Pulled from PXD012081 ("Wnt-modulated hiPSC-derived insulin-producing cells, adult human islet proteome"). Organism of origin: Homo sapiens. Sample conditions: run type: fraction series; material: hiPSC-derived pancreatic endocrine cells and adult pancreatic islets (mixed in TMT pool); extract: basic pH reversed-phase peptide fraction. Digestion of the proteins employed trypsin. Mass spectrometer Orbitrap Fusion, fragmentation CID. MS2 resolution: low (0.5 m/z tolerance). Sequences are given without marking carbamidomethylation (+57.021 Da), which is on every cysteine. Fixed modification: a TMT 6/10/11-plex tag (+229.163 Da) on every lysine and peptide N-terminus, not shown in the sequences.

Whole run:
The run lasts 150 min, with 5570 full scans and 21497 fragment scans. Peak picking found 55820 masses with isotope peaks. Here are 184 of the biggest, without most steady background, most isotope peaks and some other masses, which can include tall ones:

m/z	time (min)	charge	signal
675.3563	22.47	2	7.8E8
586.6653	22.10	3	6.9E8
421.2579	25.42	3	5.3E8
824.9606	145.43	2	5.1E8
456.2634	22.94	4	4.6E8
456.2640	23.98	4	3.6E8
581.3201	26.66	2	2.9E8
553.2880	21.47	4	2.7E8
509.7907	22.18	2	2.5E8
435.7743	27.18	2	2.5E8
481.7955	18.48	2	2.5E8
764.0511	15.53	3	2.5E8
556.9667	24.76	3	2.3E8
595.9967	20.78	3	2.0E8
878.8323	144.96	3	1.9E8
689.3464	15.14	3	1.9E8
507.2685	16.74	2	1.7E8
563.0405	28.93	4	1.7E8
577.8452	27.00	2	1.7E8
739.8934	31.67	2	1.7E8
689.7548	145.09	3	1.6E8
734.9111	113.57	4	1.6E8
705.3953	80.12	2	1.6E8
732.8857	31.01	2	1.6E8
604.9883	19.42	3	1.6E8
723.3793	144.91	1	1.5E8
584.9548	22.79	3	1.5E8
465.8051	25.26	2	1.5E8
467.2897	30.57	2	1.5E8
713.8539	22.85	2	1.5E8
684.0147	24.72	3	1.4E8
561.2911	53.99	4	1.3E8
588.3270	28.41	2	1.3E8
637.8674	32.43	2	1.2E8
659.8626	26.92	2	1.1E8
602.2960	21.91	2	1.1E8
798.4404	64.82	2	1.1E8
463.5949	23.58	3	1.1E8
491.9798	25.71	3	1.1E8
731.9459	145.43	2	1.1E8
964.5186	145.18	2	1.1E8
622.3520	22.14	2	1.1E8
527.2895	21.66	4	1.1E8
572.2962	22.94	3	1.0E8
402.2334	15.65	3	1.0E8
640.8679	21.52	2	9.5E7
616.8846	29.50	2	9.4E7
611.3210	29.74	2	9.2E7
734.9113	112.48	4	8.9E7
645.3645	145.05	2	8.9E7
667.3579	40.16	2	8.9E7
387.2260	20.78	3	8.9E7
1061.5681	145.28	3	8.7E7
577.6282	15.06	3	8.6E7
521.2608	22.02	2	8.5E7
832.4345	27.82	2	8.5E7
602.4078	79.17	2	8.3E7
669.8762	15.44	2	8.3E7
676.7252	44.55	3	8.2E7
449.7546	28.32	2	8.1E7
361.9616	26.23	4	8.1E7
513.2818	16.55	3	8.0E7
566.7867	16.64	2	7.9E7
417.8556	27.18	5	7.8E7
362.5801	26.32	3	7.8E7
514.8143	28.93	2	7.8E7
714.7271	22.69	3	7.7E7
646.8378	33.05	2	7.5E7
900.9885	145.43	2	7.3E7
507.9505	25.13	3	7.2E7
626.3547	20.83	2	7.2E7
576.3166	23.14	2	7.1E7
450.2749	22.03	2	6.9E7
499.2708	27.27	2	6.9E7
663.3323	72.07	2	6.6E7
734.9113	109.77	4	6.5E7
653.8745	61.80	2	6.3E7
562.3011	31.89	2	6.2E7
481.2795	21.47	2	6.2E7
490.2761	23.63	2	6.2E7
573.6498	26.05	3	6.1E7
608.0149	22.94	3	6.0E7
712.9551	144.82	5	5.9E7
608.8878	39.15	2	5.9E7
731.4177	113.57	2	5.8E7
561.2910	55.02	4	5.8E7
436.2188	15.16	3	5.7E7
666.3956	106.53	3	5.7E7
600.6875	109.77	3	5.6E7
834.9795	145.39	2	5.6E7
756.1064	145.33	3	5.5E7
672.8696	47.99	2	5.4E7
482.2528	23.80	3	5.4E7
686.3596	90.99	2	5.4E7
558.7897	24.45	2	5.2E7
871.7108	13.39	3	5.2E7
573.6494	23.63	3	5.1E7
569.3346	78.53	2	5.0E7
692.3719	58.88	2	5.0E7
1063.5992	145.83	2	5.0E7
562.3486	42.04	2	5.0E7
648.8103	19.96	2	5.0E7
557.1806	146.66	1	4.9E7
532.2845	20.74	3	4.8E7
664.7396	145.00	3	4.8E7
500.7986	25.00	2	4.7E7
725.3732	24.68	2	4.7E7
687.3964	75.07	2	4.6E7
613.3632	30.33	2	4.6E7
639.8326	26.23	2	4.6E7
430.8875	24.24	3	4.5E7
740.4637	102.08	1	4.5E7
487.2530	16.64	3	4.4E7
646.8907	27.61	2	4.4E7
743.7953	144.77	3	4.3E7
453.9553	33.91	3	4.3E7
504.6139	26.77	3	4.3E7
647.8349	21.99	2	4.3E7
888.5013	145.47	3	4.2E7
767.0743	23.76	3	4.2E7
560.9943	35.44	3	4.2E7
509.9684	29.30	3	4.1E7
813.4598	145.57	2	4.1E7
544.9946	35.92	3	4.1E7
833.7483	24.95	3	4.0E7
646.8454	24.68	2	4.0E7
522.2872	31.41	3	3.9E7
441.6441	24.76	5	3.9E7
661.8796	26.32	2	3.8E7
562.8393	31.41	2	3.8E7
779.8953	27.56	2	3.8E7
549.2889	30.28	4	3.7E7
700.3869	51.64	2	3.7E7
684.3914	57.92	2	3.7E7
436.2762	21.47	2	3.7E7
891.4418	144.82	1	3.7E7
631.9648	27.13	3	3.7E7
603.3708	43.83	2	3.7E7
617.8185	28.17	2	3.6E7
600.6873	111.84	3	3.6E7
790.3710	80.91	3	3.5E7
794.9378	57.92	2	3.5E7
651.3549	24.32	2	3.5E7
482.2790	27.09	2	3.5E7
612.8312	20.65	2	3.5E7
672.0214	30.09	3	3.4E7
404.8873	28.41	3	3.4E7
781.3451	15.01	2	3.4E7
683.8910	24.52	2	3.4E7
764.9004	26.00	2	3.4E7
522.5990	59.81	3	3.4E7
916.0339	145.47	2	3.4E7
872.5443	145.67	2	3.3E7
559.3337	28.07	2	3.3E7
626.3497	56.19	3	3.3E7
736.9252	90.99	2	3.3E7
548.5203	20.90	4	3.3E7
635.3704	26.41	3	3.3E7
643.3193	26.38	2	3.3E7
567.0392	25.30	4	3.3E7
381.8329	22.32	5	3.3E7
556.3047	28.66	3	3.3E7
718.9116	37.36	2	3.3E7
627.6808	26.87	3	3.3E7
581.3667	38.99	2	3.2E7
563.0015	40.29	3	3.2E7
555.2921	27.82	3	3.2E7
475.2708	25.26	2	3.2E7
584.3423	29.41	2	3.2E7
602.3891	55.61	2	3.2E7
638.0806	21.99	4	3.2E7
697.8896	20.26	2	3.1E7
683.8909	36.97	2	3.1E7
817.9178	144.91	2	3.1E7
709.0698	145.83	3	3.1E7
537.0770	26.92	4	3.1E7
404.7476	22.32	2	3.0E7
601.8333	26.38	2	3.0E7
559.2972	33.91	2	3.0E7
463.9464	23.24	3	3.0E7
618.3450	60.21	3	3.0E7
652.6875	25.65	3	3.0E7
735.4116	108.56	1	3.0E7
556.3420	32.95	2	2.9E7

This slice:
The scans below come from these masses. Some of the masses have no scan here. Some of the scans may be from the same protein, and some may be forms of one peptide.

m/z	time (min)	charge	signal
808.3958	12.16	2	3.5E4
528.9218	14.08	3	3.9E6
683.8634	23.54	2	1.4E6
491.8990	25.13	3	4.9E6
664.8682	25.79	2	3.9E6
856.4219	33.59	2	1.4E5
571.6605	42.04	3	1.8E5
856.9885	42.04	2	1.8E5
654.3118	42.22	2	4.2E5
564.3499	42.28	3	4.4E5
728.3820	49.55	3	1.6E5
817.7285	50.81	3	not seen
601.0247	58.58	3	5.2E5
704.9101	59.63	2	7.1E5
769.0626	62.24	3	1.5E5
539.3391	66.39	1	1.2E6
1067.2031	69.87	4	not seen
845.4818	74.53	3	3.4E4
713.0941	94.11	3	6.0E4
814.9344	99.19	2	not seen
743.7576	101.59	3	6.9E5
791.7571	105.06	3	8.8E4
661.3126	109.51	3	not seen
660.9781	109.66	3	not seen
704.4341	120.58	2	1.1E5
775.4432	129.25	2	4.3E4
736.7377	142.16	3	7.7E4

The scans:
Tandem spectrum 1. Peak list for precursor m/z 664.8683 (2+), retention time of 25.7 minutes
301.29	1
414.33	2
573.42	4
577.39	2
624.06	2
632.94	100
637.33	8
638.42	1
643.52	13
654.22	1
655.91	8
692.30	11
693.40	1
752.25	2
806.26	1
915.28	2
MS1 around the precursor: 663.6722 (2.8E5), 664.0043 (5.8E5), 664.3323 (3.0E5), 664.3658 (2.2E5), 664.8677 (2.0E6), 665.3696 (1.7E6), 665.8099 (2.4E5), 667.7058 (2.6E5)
Labelled peaks: y3 at 637.33 | y3+i at 638.42 | precursor-H2O²⁺ at 655.91 | b4 at 692.30 | b4+i at 693.40
Interpretation: TFVDNM(ox)K
Posterior probability: 90%

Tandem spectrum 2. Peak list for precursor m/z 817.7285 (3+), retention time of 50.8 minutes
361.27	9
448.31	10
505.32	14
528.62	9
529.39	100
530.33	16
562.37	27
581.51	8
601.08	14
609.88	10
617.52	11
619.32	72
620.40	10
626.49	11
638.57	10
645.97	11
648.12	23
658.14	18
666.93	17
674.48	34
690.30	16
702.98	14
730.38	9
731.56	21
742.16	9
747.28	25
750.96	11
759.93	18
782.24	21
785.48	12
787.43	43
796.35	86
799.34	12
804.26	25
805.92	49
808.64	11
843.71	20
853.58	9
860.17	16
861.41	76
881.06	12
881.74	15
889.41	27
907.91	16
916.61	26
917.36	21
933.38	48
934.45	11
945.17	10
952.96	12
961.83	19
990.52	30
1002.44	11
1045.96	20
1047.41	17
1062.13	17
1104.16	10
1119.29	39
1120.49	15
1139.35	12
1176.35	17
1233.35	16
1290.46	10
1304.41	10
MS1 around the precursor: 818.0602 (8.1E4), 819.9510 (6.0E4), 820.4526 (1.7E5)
Labelled peaks: y3 at 361.27 | y4 at 448.31 | y5 at 505.32 | b3 at 529.39 | b3+i at 530.33 | y6 at 562.37 | y15²⁺ at 581.51 | y16²⁺ at 609.88 | y7 at 619.32 | y7+i at 620.40 | b4 at 626.49 | y17²⁺ at 638.57 | y18²⁺ at 666.93 | b13²⁺ at 674.48 | y8 at 690.30 | b14²⁺ at 702.98 | b15²⁺ or y19²⁺ at 731.56 | y9 at 747.28 | y20²⁺ at 759.93 | b16²⁺ at 796.35 | y10 at 804.26 | y11 at 861.41 | b19²⁺ at 881.74 | b7 at 933.38 | b7+i at 934.45 | y24²⁺ at 961.83 | b8 or y12 at 990.52 | b23²⁺ at 1002.44 | b24²⁺ or y26-H2O²⁺ at 1045.96 | y13 at 1047.41 | b26²⁺ at 1139.35
Interpretation: LGEPPPLGEGGGGGGEGGGAGGGSGER
Posterior probability: 99%

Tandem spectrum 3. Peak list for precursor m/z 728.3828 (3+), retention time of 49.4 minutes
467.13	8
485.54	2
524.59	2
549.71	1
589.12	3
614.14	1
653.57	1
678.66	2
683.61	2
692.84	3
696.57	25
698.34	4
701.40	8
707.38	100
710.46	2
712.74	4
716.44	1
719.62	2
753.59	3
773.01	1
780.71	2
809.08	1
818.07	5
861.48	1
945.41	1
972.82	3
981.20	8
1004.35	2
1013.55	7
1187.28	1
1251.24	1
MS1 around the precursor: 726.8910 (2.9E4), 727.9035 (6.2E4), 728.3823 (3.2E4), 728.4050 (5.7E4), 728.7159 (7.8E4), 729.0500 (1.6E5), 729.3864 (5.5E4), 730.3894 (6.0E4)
Labelled peaks: y6²⁺ at 467.13 | y8²⁺ at 589.12 | y10²⁺ at 696.57 | y11²⁺ at 753.59 | y12²⁺ at 818.07
Interpretation: GM(ox)DELSEEDKLTVSR
Posterior probability: 99%

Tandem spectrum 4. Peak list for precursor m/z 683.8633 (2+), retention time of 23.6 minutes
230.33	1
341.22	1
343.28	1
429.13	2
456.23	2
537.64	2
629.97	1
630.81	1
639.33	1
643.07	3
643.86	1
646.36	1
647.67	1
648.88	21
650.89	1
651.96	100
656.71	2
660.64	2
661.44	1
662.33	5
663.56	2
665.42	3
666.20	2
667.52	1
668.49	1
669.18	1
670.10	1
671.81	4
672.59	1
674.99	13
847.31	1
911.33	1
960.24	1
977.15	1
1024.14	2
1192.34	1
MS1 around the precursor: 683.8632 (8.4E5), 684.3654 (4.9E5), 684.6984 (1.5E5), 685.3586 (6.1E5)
Labelled peaks: precursor-H2O²⁺ at 674.99
Interpretation: LIASNSTM(ox)ER
Posterior probability: 90%

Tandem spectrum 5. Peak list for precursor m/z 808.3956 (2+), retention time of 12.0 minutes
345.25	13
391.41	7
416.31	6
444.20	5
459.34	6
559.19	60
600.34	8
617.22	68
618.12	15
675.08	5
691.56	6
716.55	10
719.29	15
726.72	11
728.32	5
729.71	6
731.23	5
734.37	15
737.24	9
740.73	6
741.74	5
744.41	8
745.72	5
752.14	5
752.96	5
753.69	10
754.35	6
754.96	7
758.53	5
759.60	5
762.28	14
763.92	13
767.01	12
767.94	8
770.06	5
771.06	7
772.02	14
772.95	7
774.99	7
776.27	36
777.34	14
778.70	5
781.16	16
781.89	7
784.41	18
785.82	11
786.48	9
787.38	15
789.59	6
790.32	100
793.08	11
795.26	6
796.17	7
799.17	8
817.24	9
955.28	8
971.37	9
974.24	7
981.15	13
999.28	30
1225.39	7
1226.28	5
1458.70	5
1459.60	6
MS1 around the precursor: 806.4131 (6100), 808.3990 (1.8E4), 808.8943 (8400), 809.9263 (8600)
Labelled peaks: none
Interpretation: no reliable match

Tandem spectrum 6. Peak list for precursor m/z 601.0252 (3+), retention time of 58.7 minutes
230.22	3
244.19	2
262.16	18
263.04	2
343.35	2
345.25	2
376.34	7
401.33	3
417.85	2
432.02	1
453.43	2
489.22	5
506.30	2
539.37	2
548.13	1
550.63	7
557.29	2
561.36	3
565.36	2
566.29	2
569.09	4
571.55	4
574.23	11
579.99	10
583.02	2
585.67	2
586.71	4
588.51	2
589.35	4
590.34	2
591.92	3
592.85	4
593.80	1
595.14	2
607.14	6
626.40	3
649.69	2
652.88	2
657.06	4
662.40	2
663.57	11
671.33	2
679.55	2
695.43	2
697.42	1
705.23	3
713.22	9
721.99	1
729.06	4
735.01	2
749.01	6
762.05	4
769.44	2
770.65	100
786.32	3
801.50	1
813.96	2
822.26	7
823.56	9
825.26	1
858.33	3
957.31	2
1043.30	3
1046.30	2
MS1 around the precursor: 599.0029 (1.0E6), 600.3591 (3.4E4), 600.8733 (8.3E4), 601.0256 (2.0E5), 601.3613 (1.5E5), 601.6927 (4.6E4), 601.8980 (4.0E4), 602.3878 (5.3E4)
Labelled peaks: y2 at 262.16 | b1 at 345.25 | b3²⁺ at 401.33 | y5 at 589.35 | b7²⁺ at 607.14 | b8²⁺ at 663.57 | b9²⁺ at 713.22 | y11²⁺ at 729.06 | b10²⁺ at 770.65
Interpretation: DVKPSNILVN(deam)SR
Posterior probability: 90%
Not ruled out: DVKPSN(deam)ILVNSR - 5%
The doubt is over which residue is modified.

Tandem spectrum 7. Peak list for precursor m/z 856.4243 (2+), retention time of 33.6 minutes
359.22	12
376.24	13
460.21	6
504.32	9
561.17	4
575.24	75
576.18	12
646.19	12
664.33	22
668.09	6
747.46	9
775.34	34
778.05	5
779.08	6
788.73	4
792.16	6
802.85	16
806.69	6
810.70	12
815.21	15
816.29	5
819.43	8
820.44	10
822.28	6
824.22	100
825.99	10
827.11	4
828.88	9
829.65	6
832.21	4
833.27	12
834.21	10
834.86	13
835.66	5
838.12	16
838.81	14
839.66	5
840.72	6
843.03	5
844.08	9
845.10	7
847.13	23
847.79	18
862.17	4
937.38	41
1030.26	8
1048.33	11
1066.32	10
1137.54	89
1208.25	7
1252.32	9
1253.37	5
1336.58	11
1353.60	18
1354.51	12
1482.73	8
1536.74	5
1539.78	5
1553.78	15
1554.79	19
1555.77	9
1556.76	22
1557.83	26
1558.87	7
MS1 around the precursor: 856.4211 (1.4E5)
Labelled peaks: b1 at 359.22 | y1 at 376.24 | b2 at 460.21 | y2 at 504.32 | b3 at 575.24 | b3+i at 576.18 | b4 at 646.19 | y3 at 664.33 | b5 at 775.34 | y5 at 937.38 | y7 at 1137.54 | b9 at 1336.58 | y9 at 1353.60 | y9+i at 1354.51
Interpretation: ETDAESWCQK
Posterior probability: 99%

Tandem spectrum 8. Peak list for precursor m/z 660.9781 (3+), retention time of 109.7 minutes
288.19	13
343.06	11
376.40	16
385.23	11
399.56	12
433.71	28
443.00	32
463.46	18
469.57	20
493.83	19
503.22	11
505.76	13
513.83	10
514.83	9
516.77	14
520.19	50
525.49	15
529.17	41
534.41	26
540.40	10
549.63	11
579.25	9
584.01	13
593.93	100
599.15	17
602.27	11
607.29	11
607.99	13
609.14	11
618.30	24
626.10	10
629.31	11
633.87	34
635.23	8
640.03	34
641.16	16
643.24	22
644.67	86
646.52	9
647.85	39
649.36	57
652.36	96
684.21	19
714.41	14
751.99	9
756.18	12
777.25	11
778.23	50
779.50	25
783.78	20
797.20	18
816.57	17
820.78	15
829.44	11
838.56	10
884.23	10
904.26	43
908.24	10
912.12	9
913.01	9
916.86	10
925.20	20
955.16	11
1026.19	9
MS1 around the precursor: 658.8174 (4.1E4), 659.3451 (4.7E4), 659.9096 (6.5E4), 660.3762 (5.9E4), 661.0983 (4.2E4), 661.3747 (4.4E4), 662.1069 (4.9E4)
Labelled peaks: y2 at 288.19 | y7²⁺ at 463.46 | y4 at 503.22 | y8²⁺ at 513.83 | b7²⁺ at 529.17 | b8²⁺ at 602.27 | y5 at 618.30 | y11²⁺ at 649.36 | b3 at 684.21 | y6 at 778.23 | b4 at 797.20 | b5 at 884.23 | b13²⁺ at 904.26 | y7 at 925.20
Interpretation: FCM(ox)ISATFCDSQLR
Posterior probability: 99%

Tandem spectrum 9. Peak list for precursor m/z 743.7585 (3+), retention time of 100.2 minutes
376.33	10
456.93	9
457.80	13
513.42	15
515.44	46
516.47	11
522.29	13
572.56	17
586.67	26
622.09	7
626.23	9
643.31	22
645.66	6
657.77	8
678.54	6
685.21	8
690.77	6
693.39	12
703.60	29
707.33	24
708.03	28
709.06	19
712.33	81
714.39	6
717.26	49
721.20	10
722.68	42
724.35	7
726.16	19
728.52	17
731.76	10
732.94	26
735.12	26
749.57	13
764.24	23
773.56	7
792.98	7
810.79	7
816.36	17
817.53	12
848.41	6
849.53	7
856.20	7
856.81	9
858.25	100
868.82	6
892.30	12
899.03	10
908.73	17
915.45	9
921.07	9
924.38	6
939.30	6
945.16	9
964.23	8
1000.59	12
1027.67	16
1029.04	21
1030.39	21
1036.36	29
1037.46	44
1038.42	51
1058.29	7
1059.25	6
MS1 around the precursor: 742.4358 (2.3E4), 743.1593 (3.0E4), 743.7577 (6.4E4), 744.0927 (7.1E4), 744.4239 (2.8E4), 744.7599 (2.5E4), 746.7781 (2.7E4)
Labelled peaks: b3 at 515.44 | b3+i at 516.47 | b6²⁺ at 522.29 | b4 at 572.56 | b7²⁺ at 586.67 | b8²⁺ at 643.31 | y7 at 703.60 | b10²⁺ or y12-H2O²⁺ at 764.24 | b12²⁺ at 856.81 | y14²⁺ at 858.25 | b13²⁺ at 892.30 | b15²⁺ at 964.23
Interpretation: GLDGIKELEIGQAGSQR
Posterior probability: 99%

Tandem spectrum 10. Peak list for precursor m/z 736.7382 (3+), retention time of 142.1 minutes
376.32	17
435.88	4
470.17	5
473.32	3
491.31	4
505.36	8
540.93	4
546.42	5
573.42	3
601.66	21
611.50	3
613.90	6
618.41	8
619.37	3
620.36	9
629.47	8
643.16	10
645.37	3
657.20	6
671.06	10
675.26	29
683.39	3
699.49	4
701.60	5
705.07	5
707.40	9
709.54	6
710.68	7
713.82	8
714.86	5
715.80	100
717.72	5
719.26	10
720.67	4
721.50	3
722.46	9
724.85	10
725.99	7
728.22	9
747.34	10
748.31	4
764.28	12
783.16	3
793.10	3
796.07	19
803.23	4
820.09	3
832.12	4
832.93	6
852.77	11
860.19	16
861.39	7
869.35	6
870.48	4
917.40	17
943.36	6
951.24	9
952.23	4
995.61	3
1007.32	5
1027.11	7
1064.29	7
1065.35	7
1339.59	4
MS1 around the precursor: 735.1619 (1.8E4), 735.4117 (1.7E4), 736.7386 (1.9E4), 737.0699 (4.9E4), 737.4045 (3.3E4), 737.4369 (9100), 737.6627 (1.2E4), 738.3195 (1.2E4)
Labelled peaks: y1 at 376.32 | y2 at 505.36 | b9²⁺ at 601.66 | y3 at 618.41 | y3+i at 619.37 | y8-H2O²⁺ at 620.36 | y8²⁺ at 629.47 | b10²⁺ at 675.26 | y10-NH3²⁺ or y10-H2O²⁺ at 713.82 | y10²⁺ or b11-H2O²⁺ at 722.46 | y4 at 747.34 | y4+i at 748.31 | y11-NH3²⁺ or y11-H2O²⁺ at 764.28 | b12²⁺ at 796.07 | b13²⁺ at 852.77 | y5 at 860.19 | y5+i at 861.39 | b14²⁺ at 917.40 | b7 at 951.24 | b7+i at 952.23 | y6 at 1007.32
Interpretation: YGTLTGELHM(ox)IELEK
Posterior probability: 99%

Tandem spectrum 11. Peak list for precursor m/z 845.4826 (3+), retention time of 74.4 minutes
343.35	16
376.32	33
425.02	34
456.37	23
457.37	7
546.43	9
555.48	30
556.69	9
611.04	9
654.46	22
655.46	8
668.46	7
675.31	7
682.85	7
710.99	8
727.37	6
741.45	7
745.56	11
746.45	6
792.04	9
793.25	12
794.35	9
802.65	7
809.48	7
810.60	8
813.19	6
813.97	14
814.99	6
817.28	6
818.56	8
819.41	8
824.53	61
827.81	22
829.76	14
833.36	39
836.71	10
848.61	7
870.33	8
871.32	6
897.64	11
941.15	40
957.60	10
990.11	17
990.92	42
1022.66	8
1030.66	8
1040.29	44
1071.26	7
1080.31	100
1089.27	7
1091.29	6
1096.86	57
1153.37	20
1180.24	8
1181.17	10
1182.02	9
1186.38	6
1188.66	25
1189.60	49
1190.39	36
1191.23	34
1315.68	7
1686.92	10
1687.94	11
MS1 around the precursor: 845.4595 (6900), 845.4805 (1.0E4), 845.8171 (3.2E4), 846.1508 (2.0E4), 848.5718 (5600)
Labelled peaks: b1 at 343.35 | y1 at 376.32 | y3²⁺ at 425.02 | b2 at 456.37 | b2+i at 457.37 | y5²⁺ at 546.43 | b3 at 555.48 | y6²⁺ at 611.04 | b4 at 654.46 | b4+i at 655.46 | b5 at 741.45 | y11²⁺ at 833.36 | y3 at 848.61 | y12²⁺ at 897.64 | y13²⁺ at 941.15 | b7 at 957.60 | y14²⁺ at 990.92 | b15²⁺ at 1022.66 | y15²⁺ at 1040.29 | b16-H2O²⁺ at 1071.26 | b16²⁺ at 1080.31 | y16²⁺ at 1096.86 | b14 at 1686.92 | b14+i at 1687.94
Interpretation: LLVVSESSAAQEQDKDK
Posterior probability: 99%

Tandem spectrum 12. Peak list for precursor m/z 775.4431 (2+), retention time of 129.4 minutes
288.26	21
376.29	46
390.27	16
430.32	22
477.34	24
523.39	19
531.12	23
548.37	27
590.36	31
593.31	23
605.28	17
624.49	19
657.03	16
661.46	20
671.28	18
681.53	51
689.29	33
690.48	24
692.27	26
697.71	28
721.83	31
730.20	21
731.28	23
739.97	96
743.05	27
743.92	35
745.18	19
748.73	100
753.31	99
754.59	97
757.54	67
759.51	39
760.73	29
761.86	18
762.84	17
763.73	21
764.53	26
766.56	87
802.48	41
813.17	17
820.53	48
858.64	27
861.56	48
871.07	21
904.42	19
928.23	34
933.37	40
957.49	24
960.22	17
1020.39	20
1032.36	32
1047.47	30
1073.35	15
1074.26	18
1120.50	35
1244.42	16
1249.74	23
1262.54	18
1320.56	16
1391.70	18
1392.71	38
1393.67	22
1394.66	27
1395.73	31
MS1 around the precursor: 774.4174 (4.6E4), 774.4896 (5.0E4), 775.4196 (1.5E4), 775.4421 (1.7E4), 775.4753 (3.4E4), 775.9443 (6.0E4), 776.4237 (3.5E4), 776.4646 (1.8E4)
Labelled peaks: y2 at 288.26 | b2 at 430.32 | b3 at 593.31 | b4 at 692.27 | y6 at 730.20 | precursor-H2O²⁺ at 766.56 | b5 at 820.53 | b6 at 933.37 | y8 at 957.49 | b7 at 1032.36 | y9 at 1120.50 | b9-H2O at 1244.42 | y10 at 1249.74 | b9 at 1262.54
Interpretation: AEYVQLVTELR
Posterior probability: 99%

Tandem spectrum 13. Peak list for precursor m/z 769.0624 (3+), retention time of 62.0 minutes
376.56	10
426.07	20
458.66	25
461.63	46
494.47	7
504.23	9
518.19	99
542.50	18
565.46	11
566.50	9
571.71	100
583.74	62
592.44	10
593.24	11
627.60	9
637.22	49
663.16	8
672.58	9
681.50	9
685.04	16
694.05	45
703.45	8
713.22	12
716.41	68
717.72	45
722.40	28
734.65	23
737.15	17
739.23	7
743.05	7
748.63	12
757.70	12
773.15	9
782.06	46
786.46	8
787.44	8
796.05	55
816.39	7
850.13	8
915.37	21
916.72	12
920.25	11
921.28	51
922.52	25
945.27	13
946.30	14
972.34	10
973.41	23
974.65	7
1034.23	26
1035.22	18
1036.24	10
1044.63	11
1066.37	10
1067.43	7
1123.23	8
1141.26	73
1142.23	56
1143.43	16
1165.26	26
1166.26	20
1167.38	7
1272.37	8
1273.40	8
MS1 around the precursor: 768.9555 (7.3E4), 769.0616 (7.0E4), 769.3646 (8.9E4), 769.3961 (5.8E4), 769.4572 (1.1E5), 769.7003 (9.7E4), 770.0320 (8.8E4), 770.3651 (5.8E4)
Labelled peaks: y7²⁺ at 518.19 | b9²⁺ at 592.44 | b5 at 703.45 | y4 at 716.41 | b13-H2O²⁺ at 786.46 | b6 at 816.39
Interpretation: EGTSVLEHTSDGFPENK
Posterior probability: 99%

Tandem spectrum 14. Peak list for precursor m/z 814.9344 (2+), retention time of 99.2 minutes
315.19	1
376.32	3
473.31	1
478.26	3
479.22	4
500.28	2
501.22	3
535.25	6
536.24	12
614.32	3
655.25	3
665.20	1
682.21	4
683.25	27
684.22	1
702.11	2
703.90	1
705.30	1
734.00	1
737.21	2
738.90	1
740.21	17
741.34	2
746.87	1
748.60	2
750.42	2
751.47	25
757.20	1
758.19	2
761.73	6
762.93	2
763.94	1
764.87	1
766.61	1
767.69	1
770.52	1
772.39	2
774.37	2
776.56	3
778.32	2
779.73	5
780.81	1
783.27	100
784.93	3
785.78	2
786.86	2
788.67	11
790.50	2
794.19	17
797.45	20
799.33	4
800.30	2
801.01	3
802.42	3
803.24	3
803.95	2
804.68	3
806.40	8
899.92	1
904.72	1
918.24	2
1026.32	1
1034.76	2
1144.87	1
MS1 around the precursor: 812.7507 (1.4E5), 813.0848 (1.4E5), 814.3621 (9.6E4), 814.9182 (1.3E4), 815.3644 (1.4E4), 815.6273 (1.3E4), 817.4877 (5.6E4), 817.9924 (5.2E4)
Labelled peaks: none
Interpretation: unassigned

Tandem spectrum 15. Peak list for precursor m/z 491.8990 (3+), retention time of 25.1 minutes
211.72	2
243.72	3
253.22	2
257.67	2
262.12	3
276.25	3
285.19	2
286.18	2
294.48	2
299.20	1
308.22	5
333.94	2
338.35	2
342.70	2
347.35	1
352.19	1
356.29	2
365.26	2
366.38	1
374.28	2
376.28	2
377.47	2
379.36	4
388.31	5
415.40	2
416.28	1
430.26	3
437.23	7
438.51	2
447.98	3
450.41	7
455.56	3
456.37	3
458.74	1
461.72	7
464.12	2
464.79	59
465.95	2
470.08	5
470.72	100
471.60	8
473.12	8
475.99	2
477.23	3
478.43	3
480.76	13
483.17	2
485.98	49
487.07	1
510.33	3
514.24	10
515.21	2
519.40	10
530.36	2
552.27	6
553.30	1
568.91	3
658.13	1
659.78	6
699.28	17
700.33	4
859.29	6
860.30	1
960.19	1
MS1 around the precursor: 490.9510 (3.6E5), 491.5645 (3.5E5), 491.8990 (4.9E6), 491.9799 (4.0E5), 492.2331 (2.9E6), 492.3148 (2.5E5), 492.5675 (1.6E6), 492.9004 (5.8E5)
Labelled peaks: b2²⁺ at 257.67 | b3²⁺ at 308.22 | b4²⁺ at 388.31 | y6²⁺ at 430.26 | y3 at 437.23 | b5²⁺ at 461.72 | y7²⁺ at 480.76 | precursor-H2O³⁺ at 485.98 | b2 at 514.24 | b2+i at 515.21 | b6²⁺ at 519.40 | y4 at 552.27 | y4+i at 553.30 | b7²⁺ at 568.91 | y5 at 699.28 | y5+i at 700.33 | y6 at 859.29 | y6+i at 860.30
Interpretation: M(ox)HTCFDVYR
Posterior probability: 99%

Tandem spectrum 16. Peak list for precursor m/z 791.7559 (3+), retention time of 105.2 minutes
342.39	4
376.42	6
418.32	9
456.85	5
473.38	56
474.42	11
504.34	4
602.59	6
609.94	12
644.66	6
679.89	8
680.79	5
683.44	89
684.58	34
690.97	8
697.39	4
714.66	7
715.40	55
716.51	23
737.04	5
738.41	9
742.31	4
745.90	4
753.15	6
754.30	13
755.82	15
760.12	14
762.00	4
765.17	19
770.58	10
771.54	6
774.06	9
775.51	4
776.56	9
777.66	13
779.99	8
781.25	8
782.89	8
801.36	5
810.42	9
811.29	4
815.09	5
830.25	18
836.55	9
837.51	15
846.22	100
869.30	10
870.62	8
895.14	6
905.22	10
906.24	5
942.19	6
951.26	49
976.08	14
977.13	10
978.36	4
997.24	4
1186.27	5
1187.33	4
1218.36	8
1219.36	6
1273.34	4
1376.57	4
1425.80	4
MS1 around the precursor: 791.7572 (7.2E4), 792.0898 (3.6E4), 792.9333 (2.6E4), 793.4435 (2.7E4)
Labelled peaks: y4²⁺ at 342.39 | y1 at 376.42 | b2 at 418.32 | y2 at 473.38 | y2+i at 474.42 | b9²⁺ at 609.94 | b11-H2O²⁺ at 679.89 | y4 at 683.44 | y4+i at 684.58 | b5-H2O at 697.39 | b5 at 715.40 | b5+i at 716.51 | b12²⁺ at 753.15 | y5 at 754.30 | y12²⁺ at 781.25 | b13-H2O²⁺ at 801.36 | b13²⁺ at 810.42 | y13²⁺ at 830.25 | b14²⁺ at 846.22 | y6 at 869.30 | b16²⁺ at 951.26 | b9 at 1218.36 | b9+i at 1219.36 | b11 at 1376.57
Interpretation: STPSLPCM(ox)VSAQDAPLPK
Posterior probability: 99%

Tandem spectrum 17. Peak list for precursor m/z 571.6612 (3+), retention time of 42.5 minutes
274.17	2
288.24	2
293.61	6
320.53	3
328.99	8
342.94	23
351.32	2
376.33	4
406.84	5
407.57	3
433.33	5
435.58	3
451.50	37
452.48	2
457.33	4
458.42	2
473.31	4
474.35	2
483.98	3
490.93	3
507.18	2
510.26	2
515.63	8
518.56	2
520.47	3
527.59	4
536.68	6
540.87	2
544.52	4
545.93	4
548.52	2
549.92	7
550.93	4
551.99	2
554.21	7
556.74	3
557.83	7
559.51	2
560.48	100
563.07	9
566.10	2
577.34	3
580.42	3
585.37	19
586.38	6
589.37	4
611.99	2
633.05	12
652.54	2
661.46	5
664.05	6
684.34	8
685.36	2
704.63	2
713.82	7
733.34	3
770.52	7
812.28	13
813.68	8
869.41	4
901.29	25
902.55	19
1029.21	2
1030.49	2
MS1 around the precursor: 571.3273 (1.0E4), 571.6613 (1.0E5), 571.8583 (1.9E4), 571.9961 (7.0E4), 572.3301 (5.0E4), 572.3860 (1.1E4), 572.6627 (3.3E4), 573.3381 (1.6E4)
Labelled peaks: b1 at 328.99 | b4²⁺ at 342.94 | y8²⁺ at 451.50 | b3 at 585.37 | b4 at 684.34 | b4+i at 685.36 | y6 at 733.34 | b5 at 812.28 | y8 at 901.29
Interpretation: VQQVQPAM(ox)QAVIR
Posterior probability: 99%

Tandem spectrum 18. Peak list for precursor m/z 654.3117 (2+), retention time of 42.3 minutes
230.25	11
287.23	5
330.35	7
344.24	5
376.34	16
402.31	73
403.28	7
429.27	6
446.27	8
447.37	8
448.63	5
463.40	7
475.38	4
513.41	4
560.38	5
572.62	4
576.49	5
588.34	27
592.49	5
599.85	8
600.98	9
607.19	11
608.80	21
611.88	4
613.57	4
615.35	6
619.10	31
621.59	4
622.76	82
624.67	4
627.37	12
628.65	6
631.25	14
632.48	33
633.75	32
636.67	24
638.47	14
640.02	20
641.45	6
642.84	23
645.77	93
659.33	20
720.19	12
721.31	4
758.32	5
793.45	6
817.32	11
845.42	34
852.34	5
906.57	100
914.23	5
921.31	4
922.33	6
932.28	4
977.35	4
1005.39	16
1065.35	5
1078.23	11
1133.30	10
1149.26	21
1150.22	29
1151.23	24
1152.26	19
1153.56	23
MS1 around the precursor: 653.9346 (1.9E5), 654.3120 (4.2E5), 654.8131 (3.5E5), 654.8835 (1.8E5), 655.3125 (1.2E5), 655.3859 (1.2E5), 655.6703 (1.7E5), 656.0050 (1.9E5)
Labelled peaks: b1 at 287.23 | b2 at 402.31 | b2+i at 403.28 | y3-NH3 at 446.27 | y3 at 463.40 | a3 at 560.38 | b3 at 588.34 | a4 or y4-H2O at 631.25 | b4-H2O at 641.45 | precursor-H2O²⁺ at 645.77 | b4 at 659.33 | y5 at 720.19 | y5+i at 721.31 | b5 at 845.42 | y6 at 906.57 | b6 at 1005.39 | b7 at 1133.30
Interpretation: GDWAWCQR
Posterior probability: 99%

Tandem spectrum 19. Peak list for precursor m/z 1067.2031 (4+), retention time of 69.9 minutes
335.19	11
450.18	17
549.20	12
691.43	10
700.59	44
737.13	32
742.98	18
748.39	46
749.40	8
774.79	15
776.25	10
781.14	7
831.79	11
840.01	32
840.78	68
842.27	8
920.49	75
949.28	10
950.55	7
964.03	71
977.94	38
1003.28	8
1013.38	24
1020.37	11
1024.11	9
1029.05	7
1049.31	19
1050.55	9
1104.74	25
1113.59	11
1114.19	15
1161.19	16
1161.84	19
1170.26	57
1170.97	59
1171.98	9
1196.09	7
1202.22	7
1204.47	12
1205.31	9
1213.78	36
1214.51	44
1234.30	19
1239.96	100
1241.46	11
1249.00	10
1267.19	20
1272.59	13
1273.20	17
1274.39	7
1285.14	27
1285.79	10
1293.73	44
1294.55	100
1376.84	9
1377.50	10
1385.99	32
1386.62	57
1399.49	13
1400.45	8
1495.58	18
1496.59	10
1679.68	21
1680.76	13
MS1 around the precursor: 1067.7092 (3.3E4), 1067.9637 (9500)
Labelled peaks: y2 at 335.19 | y3 at 450.18 | y4 at 549.20 | b10²⁺ at 700.59 | y12²⁺ at 748.39 | y6 at 776.25 | b4 at 781.14 | b13²⁺ or y14²⁺ at 840.78 | y15²⁺ at 920.49 | b6 at 949.28 | y16²⁺ at 964.03 | b15²⁺ at 977.94 | b16²⁺ at 1013.38 | y17²⁺ at 1020.37 | b18²⁺ at 1114.19 | b19²⁺ at 1170.97 | y21²⁺ at 1213.78 | b20²⁺ at 1214.51 | y33³⁺ at 1249.00 | y22²⁺ at 1293.73 | b21²⁺ at 1294.55 | y24²⁺ or b23²⁺ at 1385.99 | b10 at 1399.49 | b10+i at 1400.45 | y12 at 1495.58 | y14 at 1679.68
Interpretation: EYVCPAPHSEPPSCNANSISCPSPCTCSNNIVDCR
Posterior probability: 99%

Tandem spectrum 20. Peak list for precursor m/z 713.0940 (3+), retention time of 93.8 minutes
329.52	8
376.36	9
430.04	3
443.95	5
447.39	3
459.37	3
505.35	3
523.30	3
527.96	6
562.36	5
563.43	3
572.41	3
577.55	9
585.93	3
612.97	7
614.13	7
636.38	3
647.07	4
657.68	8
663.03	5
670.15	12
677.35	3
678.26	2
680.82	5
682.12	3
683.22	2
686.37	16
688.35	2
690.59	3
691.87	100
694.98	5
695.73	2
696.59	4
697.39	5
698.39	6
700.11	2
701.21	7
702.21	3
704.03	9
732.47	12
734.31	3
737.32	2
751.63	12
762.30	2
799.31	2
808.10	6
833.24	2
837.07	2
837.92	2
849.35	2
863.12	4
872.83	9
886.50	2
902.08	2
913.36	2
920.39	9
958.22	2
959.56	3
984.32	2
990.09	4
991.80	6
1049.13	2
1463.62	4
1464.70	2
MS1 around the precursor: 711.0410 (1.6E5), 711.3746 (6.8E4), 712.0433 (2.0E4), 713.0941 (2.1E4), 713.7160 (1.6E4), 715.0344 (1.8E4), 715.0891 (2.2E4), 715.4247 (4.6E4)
Labelled peaks: y1 at 376.36 | b4²⁺ at 443.95 | y2-H2O at 505.35 | y2 at 523.30 | b6²⁺ at 527.96 | b7²⁺ at 577.55 | y3 at 636.38 | b9²⁺ at 670.15 | b10²⁺ at 751.63 | b11²⁺ at 808.10 | b12-H2O²⁺ at 872.83 | b4 at 886.50
Interpretation: AEKVPAVANYIM(ox)K
Posterior probability: 99%

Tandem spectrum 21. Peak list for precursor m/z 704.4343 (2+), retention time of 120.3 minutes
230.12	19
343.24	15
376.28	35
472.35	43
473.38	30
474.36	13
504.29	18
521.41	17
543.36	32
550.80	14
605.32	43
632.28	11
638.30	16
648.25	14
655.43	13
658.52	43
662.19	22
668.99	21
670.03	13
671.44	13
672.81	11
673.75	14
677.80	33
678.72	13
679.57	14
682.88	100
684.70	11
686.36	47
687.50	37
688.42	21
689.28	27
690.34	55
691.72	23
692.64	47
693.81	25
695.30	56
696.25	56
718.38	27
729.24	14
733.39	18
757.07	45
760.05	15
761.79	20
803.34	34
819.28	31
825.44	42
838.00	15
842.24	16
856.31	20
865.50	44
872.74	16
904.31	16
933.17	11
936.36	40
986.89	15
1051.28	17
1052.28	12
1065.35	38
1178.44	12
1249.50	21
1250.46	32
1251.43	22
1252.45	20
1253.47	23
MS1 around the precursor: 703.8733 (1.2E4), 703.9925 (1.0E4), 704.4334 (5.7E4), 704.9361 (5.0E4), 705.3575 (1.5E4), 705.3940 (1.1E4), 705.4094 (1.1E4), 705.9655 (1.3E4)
Labelled peaks: b1 at 343.24 | y1 at 376.28 | b2 at 472.35 | y2 at 504.29 | b3 at 543.36 | y3 at 605.32 | b4 at 690.34 | precursor-H2O²⁺ at 695.30 | precursor-NH3²⁺ at 696.25 | y4 at 718.38 | b5 at 803.34 | y5 at 865.50 | b6 at 904.31 | y6 at 936.36 | y7 at 1065.35
Interpretation: LEAFLTQK
Posterior probability: 99%

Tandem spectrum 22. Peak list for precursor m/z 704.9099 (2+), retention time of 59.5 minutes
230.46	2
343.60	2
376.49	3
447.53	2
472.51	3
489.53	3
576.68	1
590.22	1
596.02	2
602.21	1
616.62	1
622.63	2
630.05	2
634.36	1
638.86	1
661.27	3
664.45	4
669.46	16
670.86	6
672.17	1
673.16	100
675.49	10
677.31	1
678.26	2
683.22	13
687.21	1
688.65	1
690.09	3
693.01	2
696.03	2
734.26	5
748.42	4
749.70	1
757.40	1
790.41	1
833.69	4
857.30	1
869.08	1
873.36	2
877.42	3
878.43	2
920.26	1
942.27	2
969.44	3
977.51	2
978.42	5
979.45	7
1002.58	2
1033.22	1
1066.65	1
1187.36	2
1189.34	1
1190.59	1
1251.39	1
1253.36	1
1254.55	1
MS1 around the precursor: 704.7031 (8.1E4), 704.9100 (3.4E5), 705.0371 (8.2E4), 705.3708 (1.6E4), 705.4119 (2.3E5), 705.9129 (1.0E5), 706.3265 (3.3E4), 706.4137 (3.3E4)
Labelled peaks: y1 at 376.49 | y2 at 489.53 | y4 at 675.49 | b4 at 734.26
Interpretation: LEM(ox)DSVLK
Posterior probability: 90%

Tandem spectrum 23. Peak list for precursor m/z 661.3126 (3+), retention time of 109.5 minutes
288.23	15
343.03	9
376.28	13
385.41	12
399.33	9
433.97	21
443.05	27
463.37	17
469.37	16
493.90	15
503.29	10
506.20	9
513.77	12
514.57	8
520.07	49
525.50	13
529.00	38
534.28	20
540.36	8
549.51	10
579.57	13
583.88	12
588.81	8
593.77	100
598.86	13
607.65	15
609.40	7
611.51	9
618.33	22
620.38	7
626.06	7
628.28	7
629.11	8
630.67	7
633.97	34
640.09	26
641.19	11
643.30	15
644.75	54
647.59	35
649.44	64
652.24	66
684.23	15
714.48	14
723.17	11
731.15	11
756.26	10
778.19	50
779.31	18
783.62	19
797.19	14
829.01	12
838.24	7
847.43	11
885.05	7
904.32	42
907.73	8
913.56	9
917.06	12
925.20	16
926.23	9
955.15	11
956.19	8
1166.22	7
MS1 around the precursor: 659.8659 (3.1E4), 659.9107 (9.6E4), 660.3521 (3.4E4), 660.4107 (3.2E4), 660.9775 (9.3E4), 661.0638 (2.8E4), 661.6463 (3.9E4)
Labelled peaks: y2 at 288.23 | y7²⁺ at 463.37 | y4 at 503.29 | y8²⁺ at 513.77 | b7²⁺ at 529.00 | y9²⁺ at 549.51 | y5 at 618.33 | y11²⁺ at 649.44 | b3 at 684.23 | y12²⁺ at 723.17 | y6 at 778.19 | b11²⁺ at 783.62 | b4 at 797.19 | b12-H2O²⁺ at 838.24 | b12²⁺ at 847.43 | b13²⁺ at 904.32 | y7 at 925.20 | y7+i at 926.23
Interpretation: FCM(ox)ISATFCDSQLR via the M+1 peak
Posterior probability: 99%

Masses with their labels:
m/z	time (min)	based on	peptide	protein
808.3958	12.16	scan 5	not assigned	-
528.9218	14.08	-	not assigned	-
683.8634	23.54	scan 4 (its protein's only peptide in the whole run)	LIASNSTM(ox)ER	ACTL6B (rests on one peptide)
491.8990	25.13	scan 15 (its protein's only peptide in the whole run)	M(ox)HTCFDVYR	EXT2 (rests on one peptide)
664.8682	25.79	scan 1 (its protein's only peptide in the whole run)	TFVDNM(ox)K	ST8SIA1 (rests on one peptide)
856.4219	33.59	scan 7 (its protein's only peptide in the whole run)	ETDAESWCQK	TSEN54 (rests on one peptide)
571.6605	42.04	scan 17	VQQVQPAM(ox)QAVIR	NIBAN2
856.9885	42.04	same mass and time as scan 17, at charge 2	VQQVQPAM(ox)QAVIR	NIBAN2
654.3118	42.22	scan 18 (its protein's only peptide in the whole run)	GDWAWCQR	ZDHHC4 (rests on one peptide)
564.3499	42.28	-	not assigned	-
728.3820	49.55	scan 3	GM(ox)DELSEEDKLTVSR	ATP5F1B
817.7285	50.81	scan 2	LGEPPPLGEGGGGGGEGGGAGGGSGER	MTCL3
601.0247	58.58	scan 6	DVKPSNILVN(deam)SR (site uncertain)	MAP2K2 (or a close relative)
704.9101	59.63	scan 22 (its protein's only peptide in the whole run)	LEM(ox)DSVLK	CRB2 (rests on one peptide)
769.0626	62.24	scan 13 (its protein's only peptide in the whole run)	EGTSVLEHTSDGFPENK	UTP15 (rests on one peptide)
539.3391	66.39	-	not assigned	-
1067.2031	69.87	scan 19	EYVCPAPHSEPPSCNANSISCPSPCTCSNNIVDCR	SLIT3
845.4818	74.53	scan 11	LLVVSESSAAQEQDKDK	AKAP13
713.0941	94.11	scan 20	AEKVPAVANYIM(ox)K	ADNP
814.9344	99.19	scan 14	not assigned	-
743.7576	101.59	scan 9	GLDGIKELEIGQAGSQR	NCAPD2
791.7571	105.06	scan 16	STPSLPCM(ox)VSAQDAPLPK	AKAP13
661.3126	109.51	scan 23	FCM(ox)ISATFCDSQLR via the M+1 peak	NCAPD2
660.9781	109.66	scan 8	FCM(ox)ISATFCDSQLR	NCAPD2
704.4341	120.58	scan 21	LEAFLTQK	MAP2K2 (or a close relative)
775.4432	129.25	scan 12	AEYVQLVTELR	HACE1
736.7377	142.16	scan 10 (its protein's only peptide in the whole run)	YGTLTGELHM(ox)IELEK	MPDZ (rests on one peptide)

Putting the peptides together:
- Scans 6 and 21: 2 peptides of Dual specificity mitogen-activated protein kinase kinase 2 (MAP2K2, P36507). These scans cover residues 54-61 and 194-205 of its 400 residues. Each could also come from a close relative.
- Scans 8, 9 and 23: 2 peptides of Condensin complex subunit 1 (NCAPD2, Q15021). These scans cover residues 1044-1057 and 1296-1312 of its 1401 residues.
- Scans 11 and 16: 2 peptides of A-kinase anchor protein 13 (AKAP13, Q12802). These scans cover residues 914-930 and 1226-1243 of its 2813 residues.